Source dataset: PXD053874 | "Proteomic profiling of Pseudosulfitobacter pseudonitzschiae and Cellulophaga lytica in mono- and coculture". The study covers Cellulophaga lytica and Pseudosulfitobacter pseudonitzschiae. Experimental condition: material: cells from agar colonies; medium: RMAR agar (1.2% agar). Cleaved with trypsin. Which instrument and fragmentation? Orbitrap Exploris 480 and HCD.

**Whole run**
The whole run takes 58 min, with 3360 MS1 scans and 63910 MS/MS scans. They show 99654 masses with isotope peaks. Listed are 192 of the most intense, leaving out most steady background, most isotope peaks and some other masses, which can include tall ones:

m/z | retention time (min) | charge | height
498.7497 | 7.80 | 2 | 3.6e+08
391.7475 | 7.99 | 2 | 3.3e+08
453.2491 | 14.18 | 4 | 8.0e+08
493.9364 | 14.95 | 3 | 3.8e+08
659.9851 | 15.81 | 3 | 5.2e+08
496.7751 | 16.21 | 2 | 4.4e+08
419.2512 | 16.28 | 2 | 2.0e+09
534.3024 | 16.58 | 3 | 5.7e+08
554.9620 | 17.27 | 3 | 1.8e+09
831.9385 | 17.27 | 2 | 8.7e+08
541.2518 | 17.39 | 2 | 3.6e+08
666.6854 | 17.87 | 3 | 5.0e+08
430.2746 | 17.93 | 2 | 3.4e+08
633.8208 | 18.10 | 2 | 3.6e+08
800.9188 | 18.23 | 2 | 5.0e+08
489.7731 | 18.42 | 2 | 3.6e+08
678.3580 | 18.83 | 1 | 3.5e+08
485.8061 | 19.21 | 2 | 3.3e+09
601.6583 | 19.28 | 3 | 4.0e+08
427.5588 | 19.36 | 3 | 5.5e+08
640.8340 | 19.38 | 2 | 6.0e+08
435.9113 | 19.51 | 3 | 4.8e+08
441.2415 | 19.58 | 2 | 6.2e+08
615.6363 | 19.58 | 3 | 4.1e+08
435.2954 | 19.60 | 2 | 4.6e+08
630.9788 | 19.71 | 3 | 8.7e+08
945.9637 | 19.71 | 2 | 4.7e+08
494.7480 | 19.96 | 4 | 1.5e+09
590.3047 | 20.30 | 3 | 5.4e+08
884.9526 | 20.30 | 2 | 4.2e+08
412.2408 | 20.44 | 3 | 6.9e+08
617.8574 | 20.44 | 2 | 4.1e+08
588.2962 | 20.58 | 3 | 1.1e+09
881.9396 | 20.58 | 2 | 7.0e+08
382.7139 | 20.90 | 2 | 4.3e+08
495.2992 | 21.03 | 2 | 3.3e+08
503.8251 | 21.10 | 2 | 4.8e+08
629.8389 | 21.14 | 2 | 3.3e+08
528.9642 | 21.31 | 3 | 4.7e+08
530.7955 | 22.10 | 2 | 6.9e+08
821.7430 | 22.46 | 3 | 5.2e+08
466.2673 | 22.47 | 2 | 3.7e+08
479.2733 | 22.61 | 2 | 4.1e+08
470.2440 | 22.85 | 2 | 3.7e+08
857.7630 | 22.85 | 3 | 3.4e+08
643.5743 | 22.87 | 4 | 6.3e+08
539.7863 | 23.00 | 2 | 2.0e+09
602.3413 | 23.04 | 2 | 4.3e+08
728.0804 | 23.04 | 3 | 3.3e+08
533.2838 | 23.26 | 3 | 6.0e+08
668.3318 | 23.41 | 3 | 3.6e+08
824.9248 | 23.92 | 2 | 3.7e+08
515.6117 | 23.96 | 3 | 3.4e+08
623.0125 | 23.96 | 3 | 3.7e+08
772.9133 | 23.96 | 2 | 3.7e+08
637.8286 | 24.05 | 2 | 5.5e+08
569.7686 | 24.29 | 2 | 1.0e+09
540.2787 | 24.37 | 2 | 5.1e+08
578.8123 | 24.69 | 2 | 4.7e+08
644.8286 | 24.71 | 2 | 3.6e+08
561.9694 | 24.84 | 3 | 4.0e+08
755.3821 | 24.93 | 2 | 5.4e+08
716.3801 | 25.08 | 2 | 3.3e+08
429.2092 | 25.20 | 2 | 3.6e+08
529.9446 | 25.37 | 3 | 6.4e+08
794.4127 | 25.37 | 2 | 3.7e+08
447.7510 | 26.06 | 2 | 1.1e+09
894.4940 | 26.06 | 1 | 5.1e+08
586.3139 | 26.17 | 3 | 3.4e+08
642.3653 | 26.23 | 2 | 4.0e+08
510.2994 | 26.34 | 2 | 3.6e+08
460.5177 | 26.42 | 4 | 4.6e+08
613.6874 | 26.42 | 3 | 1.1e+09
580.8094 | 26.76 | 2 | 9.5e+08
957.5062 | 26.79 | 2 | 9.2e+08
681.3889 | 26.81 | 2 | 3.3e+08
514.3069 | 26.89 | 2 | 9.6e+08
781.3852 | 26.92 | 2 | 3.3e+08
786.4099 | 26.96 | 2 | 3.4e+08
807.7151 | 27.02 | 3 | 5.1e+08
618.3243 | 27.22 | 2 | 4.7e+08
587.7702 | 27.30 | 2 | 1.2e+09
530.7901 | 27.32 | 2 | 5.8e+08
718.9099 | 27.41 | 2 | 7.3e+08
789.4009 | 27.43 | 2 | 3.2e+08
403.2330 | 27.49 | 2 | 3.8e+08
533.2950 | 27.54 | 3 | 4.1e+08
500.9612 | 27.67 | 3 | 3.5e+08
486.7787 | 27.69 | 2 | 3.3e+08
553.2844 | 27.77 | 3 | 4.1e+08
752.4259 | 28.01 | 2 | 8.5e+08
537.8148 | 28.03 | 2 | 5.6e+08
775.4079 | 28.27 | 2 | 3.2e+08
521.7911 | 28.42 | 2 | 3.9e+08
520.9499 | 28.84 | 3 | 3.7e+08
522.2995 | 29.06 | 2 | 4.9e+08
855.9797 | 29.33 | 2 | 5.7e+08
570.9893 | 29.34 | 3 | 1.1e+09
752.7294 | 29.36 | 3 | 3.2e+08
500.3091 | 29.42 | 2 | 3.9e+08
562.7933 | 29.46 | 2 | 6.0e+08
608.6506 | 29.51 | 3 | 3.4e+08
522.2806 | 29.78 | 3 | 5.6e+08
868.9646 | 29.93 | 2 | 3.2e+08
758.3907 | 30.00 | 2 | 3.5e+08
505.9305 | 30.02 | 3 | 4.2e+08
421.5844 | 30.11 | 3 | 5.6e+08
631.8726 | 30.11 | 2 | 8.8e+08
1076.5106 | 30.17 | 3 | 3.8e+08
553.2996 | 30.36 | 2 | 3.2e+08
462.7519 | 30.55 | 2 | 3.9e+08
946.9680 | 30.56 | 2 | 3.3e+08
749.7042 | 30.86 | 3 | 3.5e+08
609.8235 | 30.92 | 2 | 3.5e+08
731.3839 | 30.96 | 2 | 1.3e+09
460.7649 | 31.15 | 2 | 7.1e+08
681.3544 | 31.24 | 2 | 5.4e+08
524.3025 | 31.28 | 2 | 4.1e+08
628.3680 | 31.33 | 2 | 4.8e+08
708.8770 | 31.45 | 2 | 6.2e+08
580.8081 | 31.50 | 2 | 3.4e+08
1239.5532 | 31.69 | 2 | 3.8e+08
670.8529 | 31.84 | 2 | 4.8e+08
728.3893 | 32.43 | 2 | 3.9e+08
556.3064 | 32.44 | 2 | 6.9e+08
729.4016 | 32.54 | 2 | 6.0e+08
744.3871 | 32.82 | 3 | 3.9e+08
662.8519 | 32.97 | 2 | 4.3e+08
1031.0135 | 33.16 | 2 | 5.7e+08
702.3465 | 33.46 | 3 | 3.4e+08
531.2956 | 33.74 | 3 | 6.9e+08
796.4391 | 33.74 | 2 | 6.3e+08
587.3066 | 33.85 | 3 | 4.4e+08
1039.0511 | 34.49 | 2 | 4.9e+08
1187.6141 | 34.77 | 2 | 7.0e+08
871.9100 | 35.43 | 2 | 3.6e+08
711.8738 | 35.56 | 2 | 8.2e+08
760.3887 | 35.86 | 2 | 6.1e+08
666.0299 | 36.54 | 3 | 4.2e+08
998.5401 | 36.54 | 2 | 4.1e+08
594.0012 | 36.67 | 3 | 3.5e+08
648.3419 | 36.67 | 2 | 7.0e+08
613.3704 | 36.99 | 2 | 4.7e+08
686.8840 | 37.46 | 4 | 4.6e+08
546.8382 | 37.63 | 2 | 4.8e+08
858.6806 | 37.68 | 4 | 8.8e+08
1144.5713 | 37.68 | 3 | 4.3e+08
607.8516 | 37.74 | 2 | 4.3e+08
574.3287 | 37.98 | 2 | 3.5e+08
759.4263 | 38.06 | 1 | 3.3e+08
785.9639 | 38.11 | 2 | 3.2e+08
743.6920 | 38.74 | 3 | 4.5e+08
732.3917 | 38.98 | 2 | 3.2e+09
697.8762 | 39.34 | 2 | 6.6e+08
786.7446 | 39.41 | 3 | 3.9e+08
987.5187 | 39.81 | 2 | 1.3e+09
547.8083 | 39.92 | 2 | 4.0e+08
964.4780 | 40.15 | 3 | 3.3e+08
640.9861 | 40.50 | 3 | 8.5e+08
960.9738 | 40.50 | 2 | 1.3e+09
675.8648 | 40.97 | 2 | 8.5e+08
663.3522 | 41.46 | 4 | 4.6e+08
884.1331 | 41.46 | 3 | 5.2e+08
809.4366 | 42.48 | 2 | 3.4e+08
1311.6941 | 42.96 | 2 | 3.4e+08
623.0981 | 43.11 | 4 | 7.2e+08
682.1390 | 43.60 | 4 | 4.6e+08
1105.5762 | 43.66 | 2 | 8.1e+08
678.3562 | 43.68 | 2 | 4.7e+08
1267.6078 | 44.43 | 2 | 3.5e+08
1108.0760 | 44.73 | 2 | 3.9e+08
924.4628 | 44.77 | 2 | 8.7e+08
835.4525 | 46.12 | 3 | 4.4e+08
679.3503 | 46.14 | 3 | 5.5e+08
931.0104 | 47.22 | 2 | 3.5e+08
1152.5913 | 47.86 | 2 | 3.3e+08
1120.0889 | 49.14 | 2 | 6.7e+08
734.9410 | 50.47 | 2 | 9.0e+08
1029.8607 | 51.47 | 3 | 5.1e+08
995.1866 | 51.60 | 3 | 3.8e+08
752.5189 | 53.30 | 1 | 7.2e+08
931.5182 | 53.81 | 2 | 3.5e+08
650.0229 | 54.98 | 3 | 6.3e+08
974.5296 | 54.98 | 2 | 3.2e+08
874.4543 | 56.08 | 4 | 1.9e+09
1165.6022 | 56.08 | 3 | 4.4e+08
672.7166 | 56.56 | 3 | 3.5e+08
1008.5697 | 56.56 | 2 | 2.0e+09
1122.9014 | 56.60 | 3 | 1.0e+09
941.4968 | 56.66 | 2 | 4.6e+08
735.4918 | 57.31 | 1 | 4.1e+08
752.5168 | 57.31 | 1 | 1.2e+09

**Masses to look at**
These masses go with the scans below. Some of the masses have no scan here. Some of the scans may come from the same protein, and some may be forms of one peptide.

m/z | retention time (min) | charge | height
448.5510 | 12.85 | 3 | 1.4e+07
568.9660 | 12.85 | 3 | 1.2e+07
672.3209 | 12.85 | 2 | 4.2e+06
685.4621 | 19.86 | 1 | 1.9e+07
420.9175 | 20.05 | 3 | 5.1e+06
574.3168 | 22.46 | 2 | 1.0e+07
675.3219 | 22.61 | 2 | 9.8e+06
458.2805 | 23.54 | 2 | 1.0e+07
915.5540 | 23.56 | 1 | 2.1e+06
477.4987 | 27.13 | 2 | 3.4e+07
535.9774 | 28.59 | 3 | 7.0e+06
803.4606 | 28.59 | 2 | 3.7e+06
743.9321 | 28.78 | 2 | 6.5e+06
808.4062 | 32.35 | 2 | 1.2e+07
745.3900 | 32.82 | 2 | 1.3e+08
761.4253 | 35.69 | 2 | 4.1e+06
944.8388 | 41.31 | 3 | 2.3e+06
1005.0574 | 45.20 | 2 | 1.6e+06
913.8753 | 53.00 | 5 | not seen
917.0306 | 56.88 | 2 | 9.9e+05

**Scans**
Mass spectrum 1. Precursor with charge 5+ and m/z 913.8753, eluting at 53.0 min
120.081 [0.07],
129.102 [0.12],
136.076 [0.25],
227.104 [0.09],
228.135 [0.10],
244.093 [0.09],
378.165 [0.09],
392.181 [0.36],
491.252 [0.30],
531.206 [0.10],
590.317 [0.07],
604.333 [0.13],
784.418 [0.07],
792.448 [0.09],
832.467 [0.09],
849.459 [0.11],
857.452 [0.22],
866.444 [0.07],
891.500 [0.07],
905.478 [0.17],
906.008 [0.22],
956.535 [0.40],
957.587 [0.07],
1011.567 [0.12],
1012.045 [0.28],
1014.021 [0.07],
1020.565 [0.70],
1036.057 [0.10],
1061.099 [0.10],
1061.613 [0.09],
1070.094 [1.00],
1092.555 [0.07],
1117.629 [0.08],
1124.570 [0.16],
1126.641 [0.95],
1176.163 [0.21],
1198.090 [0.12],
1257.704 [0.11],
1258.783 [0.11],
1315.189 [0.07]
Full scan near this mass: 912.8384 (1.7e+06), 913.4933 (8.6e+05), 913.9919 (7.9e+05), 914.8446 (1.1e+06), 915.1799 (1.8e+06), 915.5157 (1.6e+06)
Ions assigned: none made
Match: unassigned

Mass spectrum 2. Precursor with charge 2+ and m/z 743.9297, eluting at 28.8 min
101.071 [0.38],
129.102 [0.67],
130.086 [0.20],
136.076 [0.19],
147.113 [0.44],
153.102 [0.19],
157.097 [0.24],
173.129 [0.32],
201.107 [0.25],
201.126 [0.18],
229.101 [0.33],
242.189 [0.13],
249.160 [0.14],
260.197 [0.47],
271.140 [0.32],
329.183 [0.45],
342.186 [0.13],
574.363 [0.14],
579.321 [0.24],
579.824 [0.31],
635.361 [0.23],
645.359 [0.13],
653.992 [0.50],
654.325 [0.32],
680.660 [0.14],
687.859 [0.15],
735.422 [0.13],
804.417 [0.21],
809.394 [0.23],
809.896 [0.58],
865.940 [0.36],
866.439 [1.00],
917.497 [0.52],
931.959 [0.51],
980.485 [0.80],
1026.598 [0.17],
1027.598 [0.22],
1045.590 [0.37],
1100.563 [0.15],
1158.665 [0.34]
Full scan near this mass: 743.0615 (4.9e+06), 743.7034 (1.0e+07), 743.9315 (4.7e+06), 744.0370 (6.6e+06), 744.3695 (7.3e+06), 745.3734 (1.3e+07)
Ions assigned:
101.071,imm Q
129.102,y1-H2O
130.086,y1-NH3
147.113,y1
173.129,a2
201.126,b2
242.189,y2-H2O
260.197,y2
329.183,b3
574.363,y5
635.361,y11-NH3 2+
735.422,p-NH3 2+
804.417,y7
917.497,y8
1045.590,y9
1158.665,y10
Match: SLQLKLDDVNTLK
Match confidence: 0.99
From: Multidrug ABC transporter ATP-binding protein (Celly_1892, F0RCL8)

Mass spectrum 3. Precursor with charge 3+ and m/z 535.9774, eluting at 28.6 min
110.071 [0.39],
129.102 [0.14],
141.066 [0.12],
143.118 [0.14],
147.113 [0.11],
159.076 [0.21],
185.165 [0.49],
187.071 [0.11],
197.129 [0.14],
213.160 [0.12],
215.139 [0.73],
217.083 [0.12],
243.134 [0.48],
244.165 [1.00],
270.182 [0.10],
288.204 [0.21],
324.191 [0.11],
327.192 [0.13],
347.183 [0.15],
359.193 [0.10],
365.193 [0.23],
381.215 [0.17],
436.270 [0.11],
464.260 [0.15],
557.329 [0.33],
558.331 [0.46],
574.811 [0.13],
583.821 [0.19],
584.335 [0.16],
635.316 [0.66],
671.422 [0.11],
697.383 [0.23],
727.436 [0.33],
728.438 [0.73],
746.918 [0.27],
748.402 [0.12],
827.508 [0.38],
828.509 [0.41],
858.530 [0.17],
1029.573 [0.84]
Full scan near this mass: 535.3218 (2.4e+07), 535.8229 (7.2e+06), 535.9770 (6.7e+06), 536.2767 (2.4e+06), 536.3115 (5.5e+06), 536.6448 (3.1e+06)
Ions assigned:
110.071,imm H
129.102,y1-H2O
147.113,y1
185.165,a2
213.160,b2
365.193,internal NIH
464.260,internal VNIH
583.821,y11 2+
635.316,y6
697.383,y13 2+
746.918,y14 2+
748.402,y7
1029.573,y10
Match: IVNIHPALLPNYGGK
Match confidence: 0.99
From: Phosphoribosylglycinamide formyltransferase (purN, F0RGQ0)

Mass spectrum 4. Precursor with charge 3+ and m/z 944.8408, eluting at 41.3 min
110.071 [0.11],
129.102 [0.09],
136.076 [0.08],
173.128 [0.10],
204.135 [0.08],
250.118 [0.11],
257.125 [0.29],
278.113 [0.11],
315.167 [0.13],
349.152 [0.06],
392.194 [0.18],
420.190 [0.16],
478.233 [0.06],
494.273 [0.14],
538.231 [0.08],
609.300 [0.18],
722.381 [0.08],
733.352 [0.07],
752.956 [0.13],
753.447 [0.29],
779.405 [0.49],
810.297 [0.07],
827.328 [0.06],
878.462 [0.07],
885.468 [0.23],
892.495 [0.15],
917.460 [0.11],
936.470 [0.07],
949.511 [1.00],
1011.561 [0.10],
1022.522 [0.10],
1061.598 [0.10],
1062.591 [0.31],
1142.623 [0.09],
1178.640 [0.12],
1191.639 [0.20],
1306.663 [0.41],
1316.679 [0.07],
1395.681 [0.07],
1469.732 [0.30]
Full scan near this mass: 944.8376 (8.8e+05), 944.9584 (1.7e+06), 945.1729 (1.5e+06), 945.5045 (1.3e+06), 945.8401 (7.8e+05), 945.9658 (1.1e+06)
Ions assigned:
110.071,imm H
129.102,y1-H2O
136.076,imm Y
173.128,a2
204.135,y2
315.167,b3
349.152,internal NYA
478.233,b4
885.468,y8
1011.561,y18 2+
1022.522,y9
1142.623,y20 2+
1306.663,b23-NH3 2+
1316.679,y23 2+
Match: SINYAYVFNKDGLVLLHPDENLLGK
Match confidence: 0.90
From: Signal transduction histidine kinase, LytS (Celly_1439, F0RID5)

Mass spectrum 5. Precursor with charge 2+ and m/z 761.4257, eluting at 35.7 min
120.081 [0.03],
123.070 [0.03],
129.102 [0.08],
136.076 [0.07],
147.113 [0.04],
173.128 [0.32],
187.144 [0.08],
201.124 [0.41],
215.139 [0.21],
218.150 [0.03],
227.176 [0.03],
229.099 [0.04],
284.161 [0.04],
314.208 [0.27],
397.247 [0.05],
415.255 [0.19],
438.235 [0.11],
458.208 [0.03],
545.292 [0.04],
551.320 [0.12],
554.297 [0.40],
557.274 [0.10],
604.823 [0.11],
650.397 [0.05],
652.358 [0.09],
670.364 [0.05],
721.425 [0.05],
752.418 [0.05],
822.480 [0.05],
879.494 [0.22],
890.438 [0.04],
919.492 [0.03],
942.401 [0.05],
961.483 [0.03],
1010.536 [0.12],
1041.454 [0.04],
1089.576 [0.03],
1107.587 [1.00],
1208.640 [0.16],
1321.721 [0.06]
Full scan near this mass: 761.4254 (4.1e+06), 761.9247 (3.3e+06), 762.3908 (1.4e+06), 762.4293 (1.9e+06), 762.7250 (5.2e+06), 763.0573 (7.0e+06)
Ions assigned:
129.102,y1-H2O
136.076,imm Y
147.113,y1
173.128,a2
187.144,internal LT-CO
201.124,b2
215.139,internal LT
218.150,y2
227.176,internal IL
229.099,internal PM
314.208,b3
397.247,b4-H2O
415.255,b4
438.235,y4
458.208,internal PMGTA
545.292,y11-H2O 2+
551.320,y5
554.297,y11 2+
557.274,internal PMGTAV
604.823,y12 2+
652.358,y13-H2O 2+
721.425,y7
752.418,p-H2O 2+
822.480,y8
879.494,y9
1010.536,y10
1089.576,y11-H2O
1107.587,y11
1208.640,y12
1321.721,y13
Match: SILTPMGTAVIGYAK
Match confidence: 0.99
From: GreA/GreB family elongation factor (Celly_1162, F0RFP2)

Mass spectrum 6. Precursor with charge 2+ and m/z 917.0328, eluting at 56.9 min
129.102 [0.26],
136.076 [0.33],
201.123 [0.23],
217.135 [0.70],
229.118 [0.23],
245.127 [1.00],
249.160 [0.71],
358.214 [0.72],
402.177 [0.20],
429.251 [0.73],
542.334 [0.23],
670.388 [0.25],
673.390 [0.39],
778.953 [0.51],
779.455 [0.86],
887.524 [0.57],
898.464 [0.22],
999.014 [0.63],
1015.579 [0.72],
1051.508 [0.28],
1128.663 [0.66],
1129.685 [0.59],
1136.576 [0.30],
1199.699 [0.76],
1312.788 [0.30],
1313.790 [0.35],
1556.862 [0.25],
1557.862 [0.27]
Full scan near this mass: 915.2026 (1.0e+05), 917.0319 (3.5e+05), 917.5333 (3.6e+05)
Ions assigned:
129.102,y1-H2O
136.076,imm Y
249.160,a2
358.214,internal IPF
429.251,internal PFLA
542.334,internal PFLAL
670.388,internal PFLALQ
673.390,y6
778.953,y14 2+
779.455,y14 2+ isotope
887.524,y8
1015.579,y9
1128.663,y10
1199.699,y11
1312.788,y12
1313.790,y12 isotope
Match: YIPFLALQTLVENAIK
Match confidence: 0.90
From: Signal transduction histidine kinase, LytS (Celly_1439, F0RID5)

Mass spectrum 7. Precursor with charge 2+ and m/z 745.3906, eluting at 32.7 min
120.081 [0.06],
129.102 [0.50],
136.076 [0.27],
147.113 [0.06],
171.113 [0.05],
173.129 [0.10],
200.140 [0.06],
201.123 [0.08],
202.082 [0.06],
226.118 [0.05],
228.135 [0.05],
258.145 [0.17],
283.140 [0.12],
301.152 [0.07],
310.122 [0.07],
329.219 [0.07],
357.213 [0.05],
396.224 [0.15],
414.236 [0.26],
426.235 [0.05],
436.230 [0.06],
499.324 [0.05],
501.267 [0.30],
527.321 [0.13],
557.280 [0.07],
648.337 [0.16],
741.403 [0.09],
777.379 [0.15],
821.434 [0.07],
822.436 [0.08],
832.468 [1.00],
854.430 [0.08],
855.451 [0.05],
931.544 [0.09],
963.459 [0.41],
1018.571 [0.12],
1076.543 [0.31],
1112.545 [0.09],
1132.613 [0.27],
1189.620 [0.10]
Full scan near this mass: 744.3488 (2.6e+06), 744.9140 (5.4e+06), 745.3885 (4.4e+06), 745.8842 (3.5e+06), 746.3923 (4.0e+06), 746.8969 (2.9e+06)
Ions assigned:
120.081,imm F
129.102,y1-H2O
147.113,y1
226.118,internal PAG
258.145,y2-H2O
283.140,b3-H2O
301.152,b3
357.213,internal DKL
396.224,b4-H2O
414.236,b4
499.324,a5
501.267,y5
527.321,b5
648.337,y6
777.379,y7
963.459,y8
1076.543,y9
1189.620,y10
Match: GDKLLWEFPAGEK
Match confidence: 0.99
From: GreA/GreB family elongation factor (Celly_1162, F0RFP2)

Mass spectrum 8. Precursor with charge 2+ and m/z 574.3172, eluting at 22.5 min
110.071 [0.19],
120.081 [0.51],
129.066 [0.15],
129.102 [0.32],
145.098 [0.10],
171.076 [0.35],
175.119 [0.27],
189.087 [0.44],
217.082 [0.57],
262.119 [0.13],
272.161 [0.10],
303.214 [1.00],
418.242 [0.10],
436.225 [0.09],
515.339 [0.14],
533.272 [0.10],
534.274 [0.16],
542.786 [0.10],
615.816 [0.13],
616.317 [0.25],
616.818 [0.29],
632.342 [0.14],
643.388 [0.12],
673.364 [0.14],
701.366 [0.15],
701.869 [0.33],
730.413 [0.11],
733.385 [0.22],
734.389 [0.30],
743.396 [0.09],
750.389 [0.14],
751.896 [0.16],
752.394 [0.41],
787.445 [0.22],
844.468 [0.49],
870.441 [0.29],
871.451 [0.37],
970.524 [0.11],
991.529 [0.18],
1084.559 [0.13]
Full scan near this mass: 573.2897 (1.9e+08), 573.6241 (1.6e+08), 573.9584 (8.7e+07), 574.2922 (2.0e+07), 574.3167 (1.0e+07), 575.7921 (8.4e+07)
Ions assigned:
120.081,imm F
129.102,a2
175.119,y1
262.119,internal FGG
515.339,y5
643.388,y6
730.413,y7
787.445,y8
844.468,y9
991.529,y10
Match: GVFGGSQAAVVR
Match confidence: 0.99
From: Multidrug ABC transporter ATP-binding protein (Celly_1892, F0RCL8)

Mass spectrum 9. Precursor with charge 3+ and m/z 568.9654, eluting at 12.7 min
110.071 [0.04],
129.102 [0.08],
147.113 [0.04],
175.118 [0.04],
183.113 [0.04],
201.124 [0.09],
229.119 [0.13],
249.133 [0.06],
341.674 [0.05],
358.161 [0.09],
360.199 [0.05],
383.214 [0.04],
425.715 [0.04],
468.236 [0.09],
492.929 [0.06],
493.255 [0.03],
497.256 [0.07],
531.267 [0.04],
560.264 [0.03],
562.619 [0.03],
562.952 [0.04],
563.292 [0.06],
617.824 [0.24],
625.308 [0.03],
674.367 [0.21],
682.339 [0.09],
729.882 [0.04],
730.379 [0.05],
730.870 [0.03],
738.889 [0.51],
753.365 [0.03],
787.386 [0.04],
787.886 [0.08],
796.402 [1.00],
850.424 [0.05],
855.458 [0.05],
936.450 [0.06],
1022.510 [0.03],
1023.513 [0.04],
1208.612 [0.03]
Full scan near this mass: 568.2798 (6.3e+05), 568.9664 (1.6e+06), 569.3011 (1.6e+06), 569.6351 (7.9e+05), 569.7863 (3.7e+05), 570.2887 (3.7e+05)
Ions assigned: none made
Match: no reliable match

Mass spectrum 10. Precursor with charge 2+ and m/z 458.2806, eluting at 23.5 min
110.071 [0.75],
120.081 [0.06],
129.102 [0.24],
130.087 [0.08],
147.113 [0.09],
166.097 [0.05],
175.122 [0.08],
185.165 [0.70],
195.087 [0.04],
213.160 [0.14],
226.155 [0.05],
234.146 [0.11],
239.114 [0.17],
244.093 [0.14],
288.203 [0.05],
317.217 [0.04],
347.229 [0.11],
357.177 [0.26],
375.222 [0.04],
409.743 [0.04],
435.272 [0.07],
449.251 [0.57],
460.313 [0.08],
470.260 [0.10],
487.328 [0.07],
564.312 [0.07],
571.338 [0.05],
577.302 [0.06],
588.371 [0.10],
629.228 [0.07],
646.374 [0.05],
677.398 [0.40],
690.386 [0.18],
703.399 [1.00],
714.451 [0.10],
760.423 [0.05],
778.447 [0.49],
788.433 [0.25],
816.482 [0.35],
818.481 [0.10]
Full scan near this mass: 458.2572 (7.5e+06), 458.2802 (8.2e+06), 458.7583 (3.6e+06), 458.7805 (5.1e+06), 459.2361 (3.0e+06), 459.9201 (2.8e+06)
Ions assigned:
129.102,y1-H2O
130.087,y1-NH3
147.113,y1
185.165,a2
213.160,b2
234.146,y2
347.229,y3
357.177,internal IDQ
460.313,y4
470.260,internal IDQL
588.371,y5
703.399,y6
816.482,y7
Match: VIDQLLSK
Match confidence: 0.99
From: Phosphoribosylglycinamide formyltransferase (purN, F0RGQ0)
Another precursor seems to contribute: HTLEFLR (2+), giving b2 239.114, y2 288.203, y3 435.272, y4 564.312, y5 677.398, y6 778.447

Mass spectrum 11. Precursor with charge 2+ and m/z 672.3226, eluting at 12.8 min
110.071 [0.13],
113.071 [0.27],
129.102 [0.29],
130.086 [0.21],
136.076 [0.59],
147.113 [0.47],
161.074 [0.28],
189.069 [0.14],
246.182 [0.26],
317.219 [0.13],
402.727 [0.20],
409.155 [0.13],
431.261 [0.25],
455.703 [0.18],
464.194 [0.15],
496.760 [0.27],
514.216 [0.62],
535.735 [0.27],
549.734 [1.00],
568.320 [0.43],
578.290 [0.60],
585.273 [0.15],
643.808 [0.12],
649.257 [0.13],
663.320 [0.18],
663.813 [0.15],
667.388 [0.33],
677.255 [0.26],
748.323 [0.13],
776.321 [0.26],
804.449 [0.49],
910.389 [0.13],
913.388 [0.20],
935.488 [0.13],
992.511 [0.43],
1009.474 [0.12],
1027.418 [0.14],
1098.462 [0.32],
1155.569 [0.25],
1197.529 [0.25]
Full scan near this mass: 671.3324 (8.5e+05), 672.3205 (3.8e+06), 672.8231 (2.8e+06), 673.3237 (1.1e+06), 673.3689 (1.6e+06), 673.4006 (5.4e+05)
Ions assigned:
110.071,imm H
129.102,y1-H2O
130.086,y1-NH3
136.076,imm Y
147.113,y1
161.074,a2
189.069,b2
246.182,y2
317.219,y3
402.727,y7 2+
409.155,b4
431.261,y4
496.760,y9 2+
514.216,b9 2+
549.734,b10 2+
568.320,y5
578.290,y10 2+
643.808,y11 2+
649.257,a6
663.320,p-H2O 2+
663.813,p-NH3 2+
667.388,y6
677.255,b6
748.323,a7
776.321,b7
804.449,y7
913.388,b8
935.488,y8
992.511,y9
1027.418,b9
1098.462,b10
1155.569,y10
1197.529,b11
Match: GMYGMHVHNAVK
Match confidence: 0.99
From: Phosphoribosylglycinamide formyltransferase (purN, F0RGQ0)

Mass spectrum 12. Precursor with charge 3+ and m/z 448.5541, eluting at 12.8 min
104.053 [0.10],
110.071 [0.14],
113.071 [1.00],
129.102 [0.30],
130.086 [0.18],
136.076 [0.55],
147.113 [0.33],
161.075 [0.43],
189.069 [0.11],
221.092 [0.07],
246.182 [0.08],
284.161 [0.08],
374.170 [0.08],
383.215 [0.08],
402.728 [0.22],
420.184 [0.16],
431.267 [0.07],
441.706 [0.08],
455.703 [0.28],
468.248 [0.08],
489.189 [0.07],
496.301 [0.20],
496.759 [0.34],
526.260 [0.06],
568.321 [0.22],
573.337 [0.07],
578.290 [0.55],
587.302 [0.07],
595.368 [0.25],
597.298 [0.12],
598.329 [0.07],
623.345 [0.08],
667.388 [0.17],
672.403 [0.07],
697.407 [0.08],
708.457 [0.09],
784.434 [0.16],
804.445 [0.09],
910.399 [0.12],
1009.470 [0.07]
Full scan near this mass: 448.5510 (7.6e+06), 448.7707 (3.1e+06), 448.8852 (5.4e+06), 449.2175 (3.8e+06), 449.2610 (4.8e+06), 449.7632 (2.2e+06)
The same neutral mass as scan 11, in a different charge state and at about the same time. The peaks in common include scan 11's y1, y2, y5, y6, y7, y7 2+, y9 2+ and y10 2+.
Ions assigned:
104.053,imm M
110.071,imm H
129.102,y1-H2O
130.086,y1-NH3
136.076,imm Y
147.113,y1
161.075,a2
189.069,b2
221.092,internal YG
246.182,y2
402.728,y7 2+
468.248,y8 2+
489.189,internal YGMH
496.759,y9 2+
568.321,y5
578.290,y10 2+
667.388,y6
804.445,y7
Match: GMYGMHVHNAVK
Match confidence: 0.90
From: Phosphoribosylglycinamide formyltransferase (purN, F0RGQ0)
Another precursor seems to contribute: TSIVIAHR (2+), giving y3 383.215, y4 496.301, y5 595.368, y6 708.457

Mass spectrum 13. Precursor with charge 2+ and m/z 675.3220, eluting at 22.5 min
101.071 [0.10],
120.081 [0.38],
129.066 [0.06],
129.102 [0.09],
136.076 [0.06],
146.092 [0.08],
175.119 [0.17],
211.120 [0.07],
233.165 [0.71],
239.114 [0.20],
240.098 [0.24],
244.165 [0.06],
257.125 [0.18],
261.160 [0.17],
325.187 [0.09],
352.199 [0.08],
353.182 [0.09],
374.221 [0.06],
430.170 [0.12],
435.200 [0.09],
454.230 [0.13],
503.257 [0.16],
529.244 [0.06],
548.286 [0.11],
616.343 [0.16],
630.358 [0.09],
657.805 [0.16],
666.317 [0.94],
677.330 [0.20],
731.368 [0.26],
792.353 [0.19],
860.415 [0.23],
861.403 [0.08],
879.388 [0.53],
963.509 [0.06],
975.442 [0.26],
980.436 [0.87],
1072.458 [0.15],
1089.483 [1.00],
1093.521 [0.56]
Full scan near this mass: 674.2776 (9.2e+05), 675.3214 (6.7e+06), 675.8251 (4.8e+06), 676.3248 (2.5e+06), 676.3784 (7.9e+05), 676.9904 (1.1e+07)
Ions assigned:
101.071,imm Q
120.081,imm F
175.119,y1
233.165,a2
261.160,b2
503.257,y4
616.343,y5
666.317,p-H2O 2+
731.368,y6
860.415,y7
975.442,y8
1072.458,y9-NH3
1089.483,y9
Match: FINDEDIEQAR
Match confidence: 0.99
From: Multidrug ABC transporter ATP-binding protein (Celly_1892, F0RCL8)
Another precursor seems to contribute: QQITSDELMER (2+), giving b2 257.125, y3 435.200, y4 548.286, y5 677.330, y6 792.353, y7 879.388, y8 980.436, y9 1093.521

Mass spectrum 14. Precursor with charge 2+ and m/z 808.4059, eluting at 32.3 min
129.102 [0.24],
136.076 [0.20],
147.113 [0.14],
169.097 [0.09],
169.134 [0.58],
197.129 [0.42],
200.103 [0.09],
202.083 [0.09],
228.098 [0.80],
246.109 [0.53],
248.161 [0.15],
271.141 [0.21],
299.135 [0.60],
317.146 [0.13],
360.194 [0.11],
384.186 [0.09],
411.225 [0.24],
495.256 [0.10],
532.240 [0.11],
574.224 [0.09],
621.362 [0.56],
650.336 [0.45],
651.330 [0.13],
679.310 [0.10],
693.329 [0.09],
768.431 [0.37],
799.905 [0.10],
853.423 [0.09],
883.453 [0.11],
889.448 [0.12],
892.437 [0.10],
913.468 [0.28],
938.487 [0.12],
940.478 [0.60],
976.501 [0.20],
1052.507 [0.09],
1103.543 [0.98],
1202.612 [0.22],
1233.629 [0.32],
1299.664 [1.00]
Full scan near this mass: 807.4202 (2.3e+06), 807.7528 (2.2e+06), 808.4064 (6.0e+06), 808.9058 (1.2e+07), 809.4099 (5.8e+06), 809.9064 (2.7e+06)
Ions assigned:
129.102,y1-H2O
136.076,imm Y
147.113,y1
169.097,internal AP
169.134,internal PV-CO
197.129,internal PV
228.098,b3-H2O
246.109,b3
248.161,y2
299.135,b4-H2O
317.146,b4
360.194,internal PVY
411.225,y3
495.256,b6-H2O
532.240,internal PVYGD
621.362,y5
650.336,y11 2+
679.310,internal PVYGDF
768.431,y6
883.453,y7
940.478,y8
1103.543,y9
1202.612,y10
1299.664,y11
Match: SGTAPVYGDFPIYTK
Match confidence: 0.99
From: Multidrug ABC transporter ATP-binding protein (Celly_1892, F0RCL8)

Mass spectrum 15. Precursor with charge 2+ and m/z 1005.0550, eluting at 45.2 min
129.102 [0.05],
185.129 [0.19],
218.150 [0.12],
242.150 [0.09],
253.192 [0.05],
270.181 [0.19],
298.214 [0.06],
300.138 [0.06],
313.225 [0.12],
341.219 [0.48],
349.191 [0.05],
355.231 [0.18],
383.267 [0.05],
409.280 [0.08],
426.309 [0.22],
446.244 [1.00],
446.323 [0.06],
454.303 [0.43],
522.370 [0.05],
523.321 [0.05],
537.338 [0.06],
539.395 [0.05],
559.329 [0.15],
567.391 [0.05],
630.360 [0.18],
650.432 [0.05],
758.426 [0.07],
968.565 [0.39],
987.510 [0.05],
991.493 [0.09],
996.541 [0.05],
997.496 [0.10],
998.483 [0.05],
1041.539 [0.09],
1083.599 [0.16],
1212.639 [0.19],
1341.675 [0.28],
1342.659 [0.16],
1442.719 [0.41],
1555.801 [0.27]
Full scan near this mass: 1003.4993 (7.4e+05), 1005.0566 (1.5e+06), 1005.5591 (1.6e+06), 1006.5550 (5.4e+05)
Ions assigned:
129.102,y1-H2O
185.129,b2
218.150,y2
242.150,internal LQ
270.181,internal IGV
298.214,b3
300.138,internal PMA
341.219,internal AIGV
349.191,y3
355.231,b4
383.267,internal IGVL
426.309,a5
446.244,y4
454.303,b5
523.321,internal PLQAL
539.395,a6
559.329,y5
567.391,b6
630.360,y6
650.432,b7-H2O
758.426,y7
968.565,y9
996.541,p-NH3 2+
1041.539,b10
1083.599,y10
1212.639,y11
1341.675,y12
1442.719,y13
1555.801,y14
Match: IAIGVLTEEDPLQALPMAK
Match confidence: 0.99
From: Glycerophosphoryl diester phosphodiesterase (Celly_0842, F0RCY7)

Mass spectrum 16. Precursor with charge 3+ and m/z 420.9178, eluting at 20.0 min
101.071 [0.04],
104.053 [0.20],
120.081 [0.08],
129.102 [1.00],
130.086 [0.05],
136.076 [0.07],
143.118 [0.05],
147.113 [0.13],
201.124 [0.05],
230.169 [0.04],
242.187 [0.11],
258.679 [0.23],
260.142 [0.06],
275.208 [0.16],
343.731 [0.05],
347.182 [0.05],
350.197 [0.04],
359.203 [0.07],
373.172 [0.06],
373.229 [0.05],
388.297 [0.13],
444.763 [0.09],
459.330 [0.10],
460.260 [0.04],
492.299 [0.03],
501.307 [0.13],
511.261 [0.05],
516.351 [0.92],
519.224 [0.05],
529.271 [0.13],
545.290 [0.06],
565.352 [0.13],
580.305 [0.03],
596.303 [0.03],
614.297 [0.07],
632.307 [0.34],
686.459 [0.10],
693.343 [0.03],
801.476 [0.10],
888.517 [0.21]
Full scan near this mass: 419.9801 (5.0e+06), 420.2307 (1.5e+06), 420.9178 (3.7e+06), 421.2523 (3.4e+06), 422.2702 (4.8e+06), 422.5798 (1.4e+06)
Ions assigned:
104.053,imm M
129.102,y1-H2O
130.086,y1-NH3
147.113,y1
242.187,y2-H2O
260.142,b2
373.229,b3
444.763,y8 2+
460.260,b4
492.299,y9-H2O 2+
501.307,y9 2+
565.352,y10 2+
801.476,y7
888.517,y8
Match: MKLSEVKANLK
Match confidence: 0.99
From: Uncharacterized protein (Celly_0112, F0RFY7)

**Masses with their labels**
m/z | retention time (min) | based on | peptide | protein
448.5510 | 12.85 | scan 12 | GMYGMHVHNAVK | purN
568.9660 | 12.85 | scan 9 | unknown | -
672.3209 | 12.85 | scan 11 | GMYGMHVHNAVK | purN
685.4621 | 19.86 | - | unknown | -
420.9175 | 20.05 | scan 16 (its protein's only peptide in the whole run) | MKLSEVKANLK | Uncharacterized protein (F0RFY7) (rests on one peptide)
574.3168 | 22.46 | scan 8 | GVFGGSQAAVVR | Multidrug ABC transporter ATP-binding protein (F0RCL8)
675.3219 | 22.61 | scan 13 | FINDEDIEQAR | Multidrug ABC transporter ATP-binding protein (F0RCL8)
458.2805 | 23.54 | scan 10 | VIDQLLSK | purN
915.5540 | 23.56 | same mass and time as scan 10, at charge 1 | VIDQLLSK | purN
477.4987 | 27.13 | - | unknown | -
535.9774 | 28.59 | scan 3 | IVNIHPALLPNYGGK | purN
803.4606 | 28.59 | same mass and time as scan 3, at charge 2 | IVNIHPALLPNYGGK | purN
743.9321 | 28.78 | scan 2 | SLQLKLDDVNTLK | Multidrug ABC transporter ATP-binding protein (F0RCL8)
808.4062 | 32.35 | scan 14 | SGTAPVYGDFPIYTK | Multidrug ABC transporter ATP-binding protein (F0RCL8)
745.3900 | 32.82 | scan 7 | GDKLLWEFPAGEK | GreA/GreB family elongation factor (F0RFP2)
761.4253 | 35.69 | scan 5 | SILTPMGTAVIGYAK | GreA/GreB family elongation factor (F0RFP2)
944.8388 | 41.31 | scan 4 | SINYAYVFNKDGLVLLHPDENLLGK | Signal transduction histidine kinase, LytS (F0RID5)
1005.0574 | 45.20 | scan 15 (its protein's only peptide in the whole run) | IAIGVLTEEDPLQALPMAK | Glycerophosphoryl diester phosphodiesterase (F0RCY7) (rests on one peptide)
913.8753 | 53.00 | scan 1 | unknown | -
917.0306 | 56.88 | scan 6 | YIPFLALQTLVENAIK | Signal transduction histidine kinase, LytS (F0RID5)

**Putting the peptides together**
- Scans 2, 8, 13 and 14: 4 peptides of Multidrug ABC transporter ATP-binding protein (Celly_1892, F0RCL8). These scans cover residues 83-95, 111-122, 126-140 and 152-162 of its 420 residues.
- Scans 3, 10, 11 and 12: 3 peptides of Phosphoribosylglycinamide formyltransferase (purN, F0RGQ0). These scans cover residues 100-126 and 181-188 of its 188 residues.
- Scans 4 and 6: 2 peptides of Signal transduction histidine kinase, LytS (Celly_1439, F0RID5). These scans cover residues 173-197 and 415-430 of its 505 residues.
- Scans 5 and 7: 2 peptides of GreA/GreB family elongation factor (Celly_1162, F0RFP2). These scans cover residues 92-119 of its 139 residues.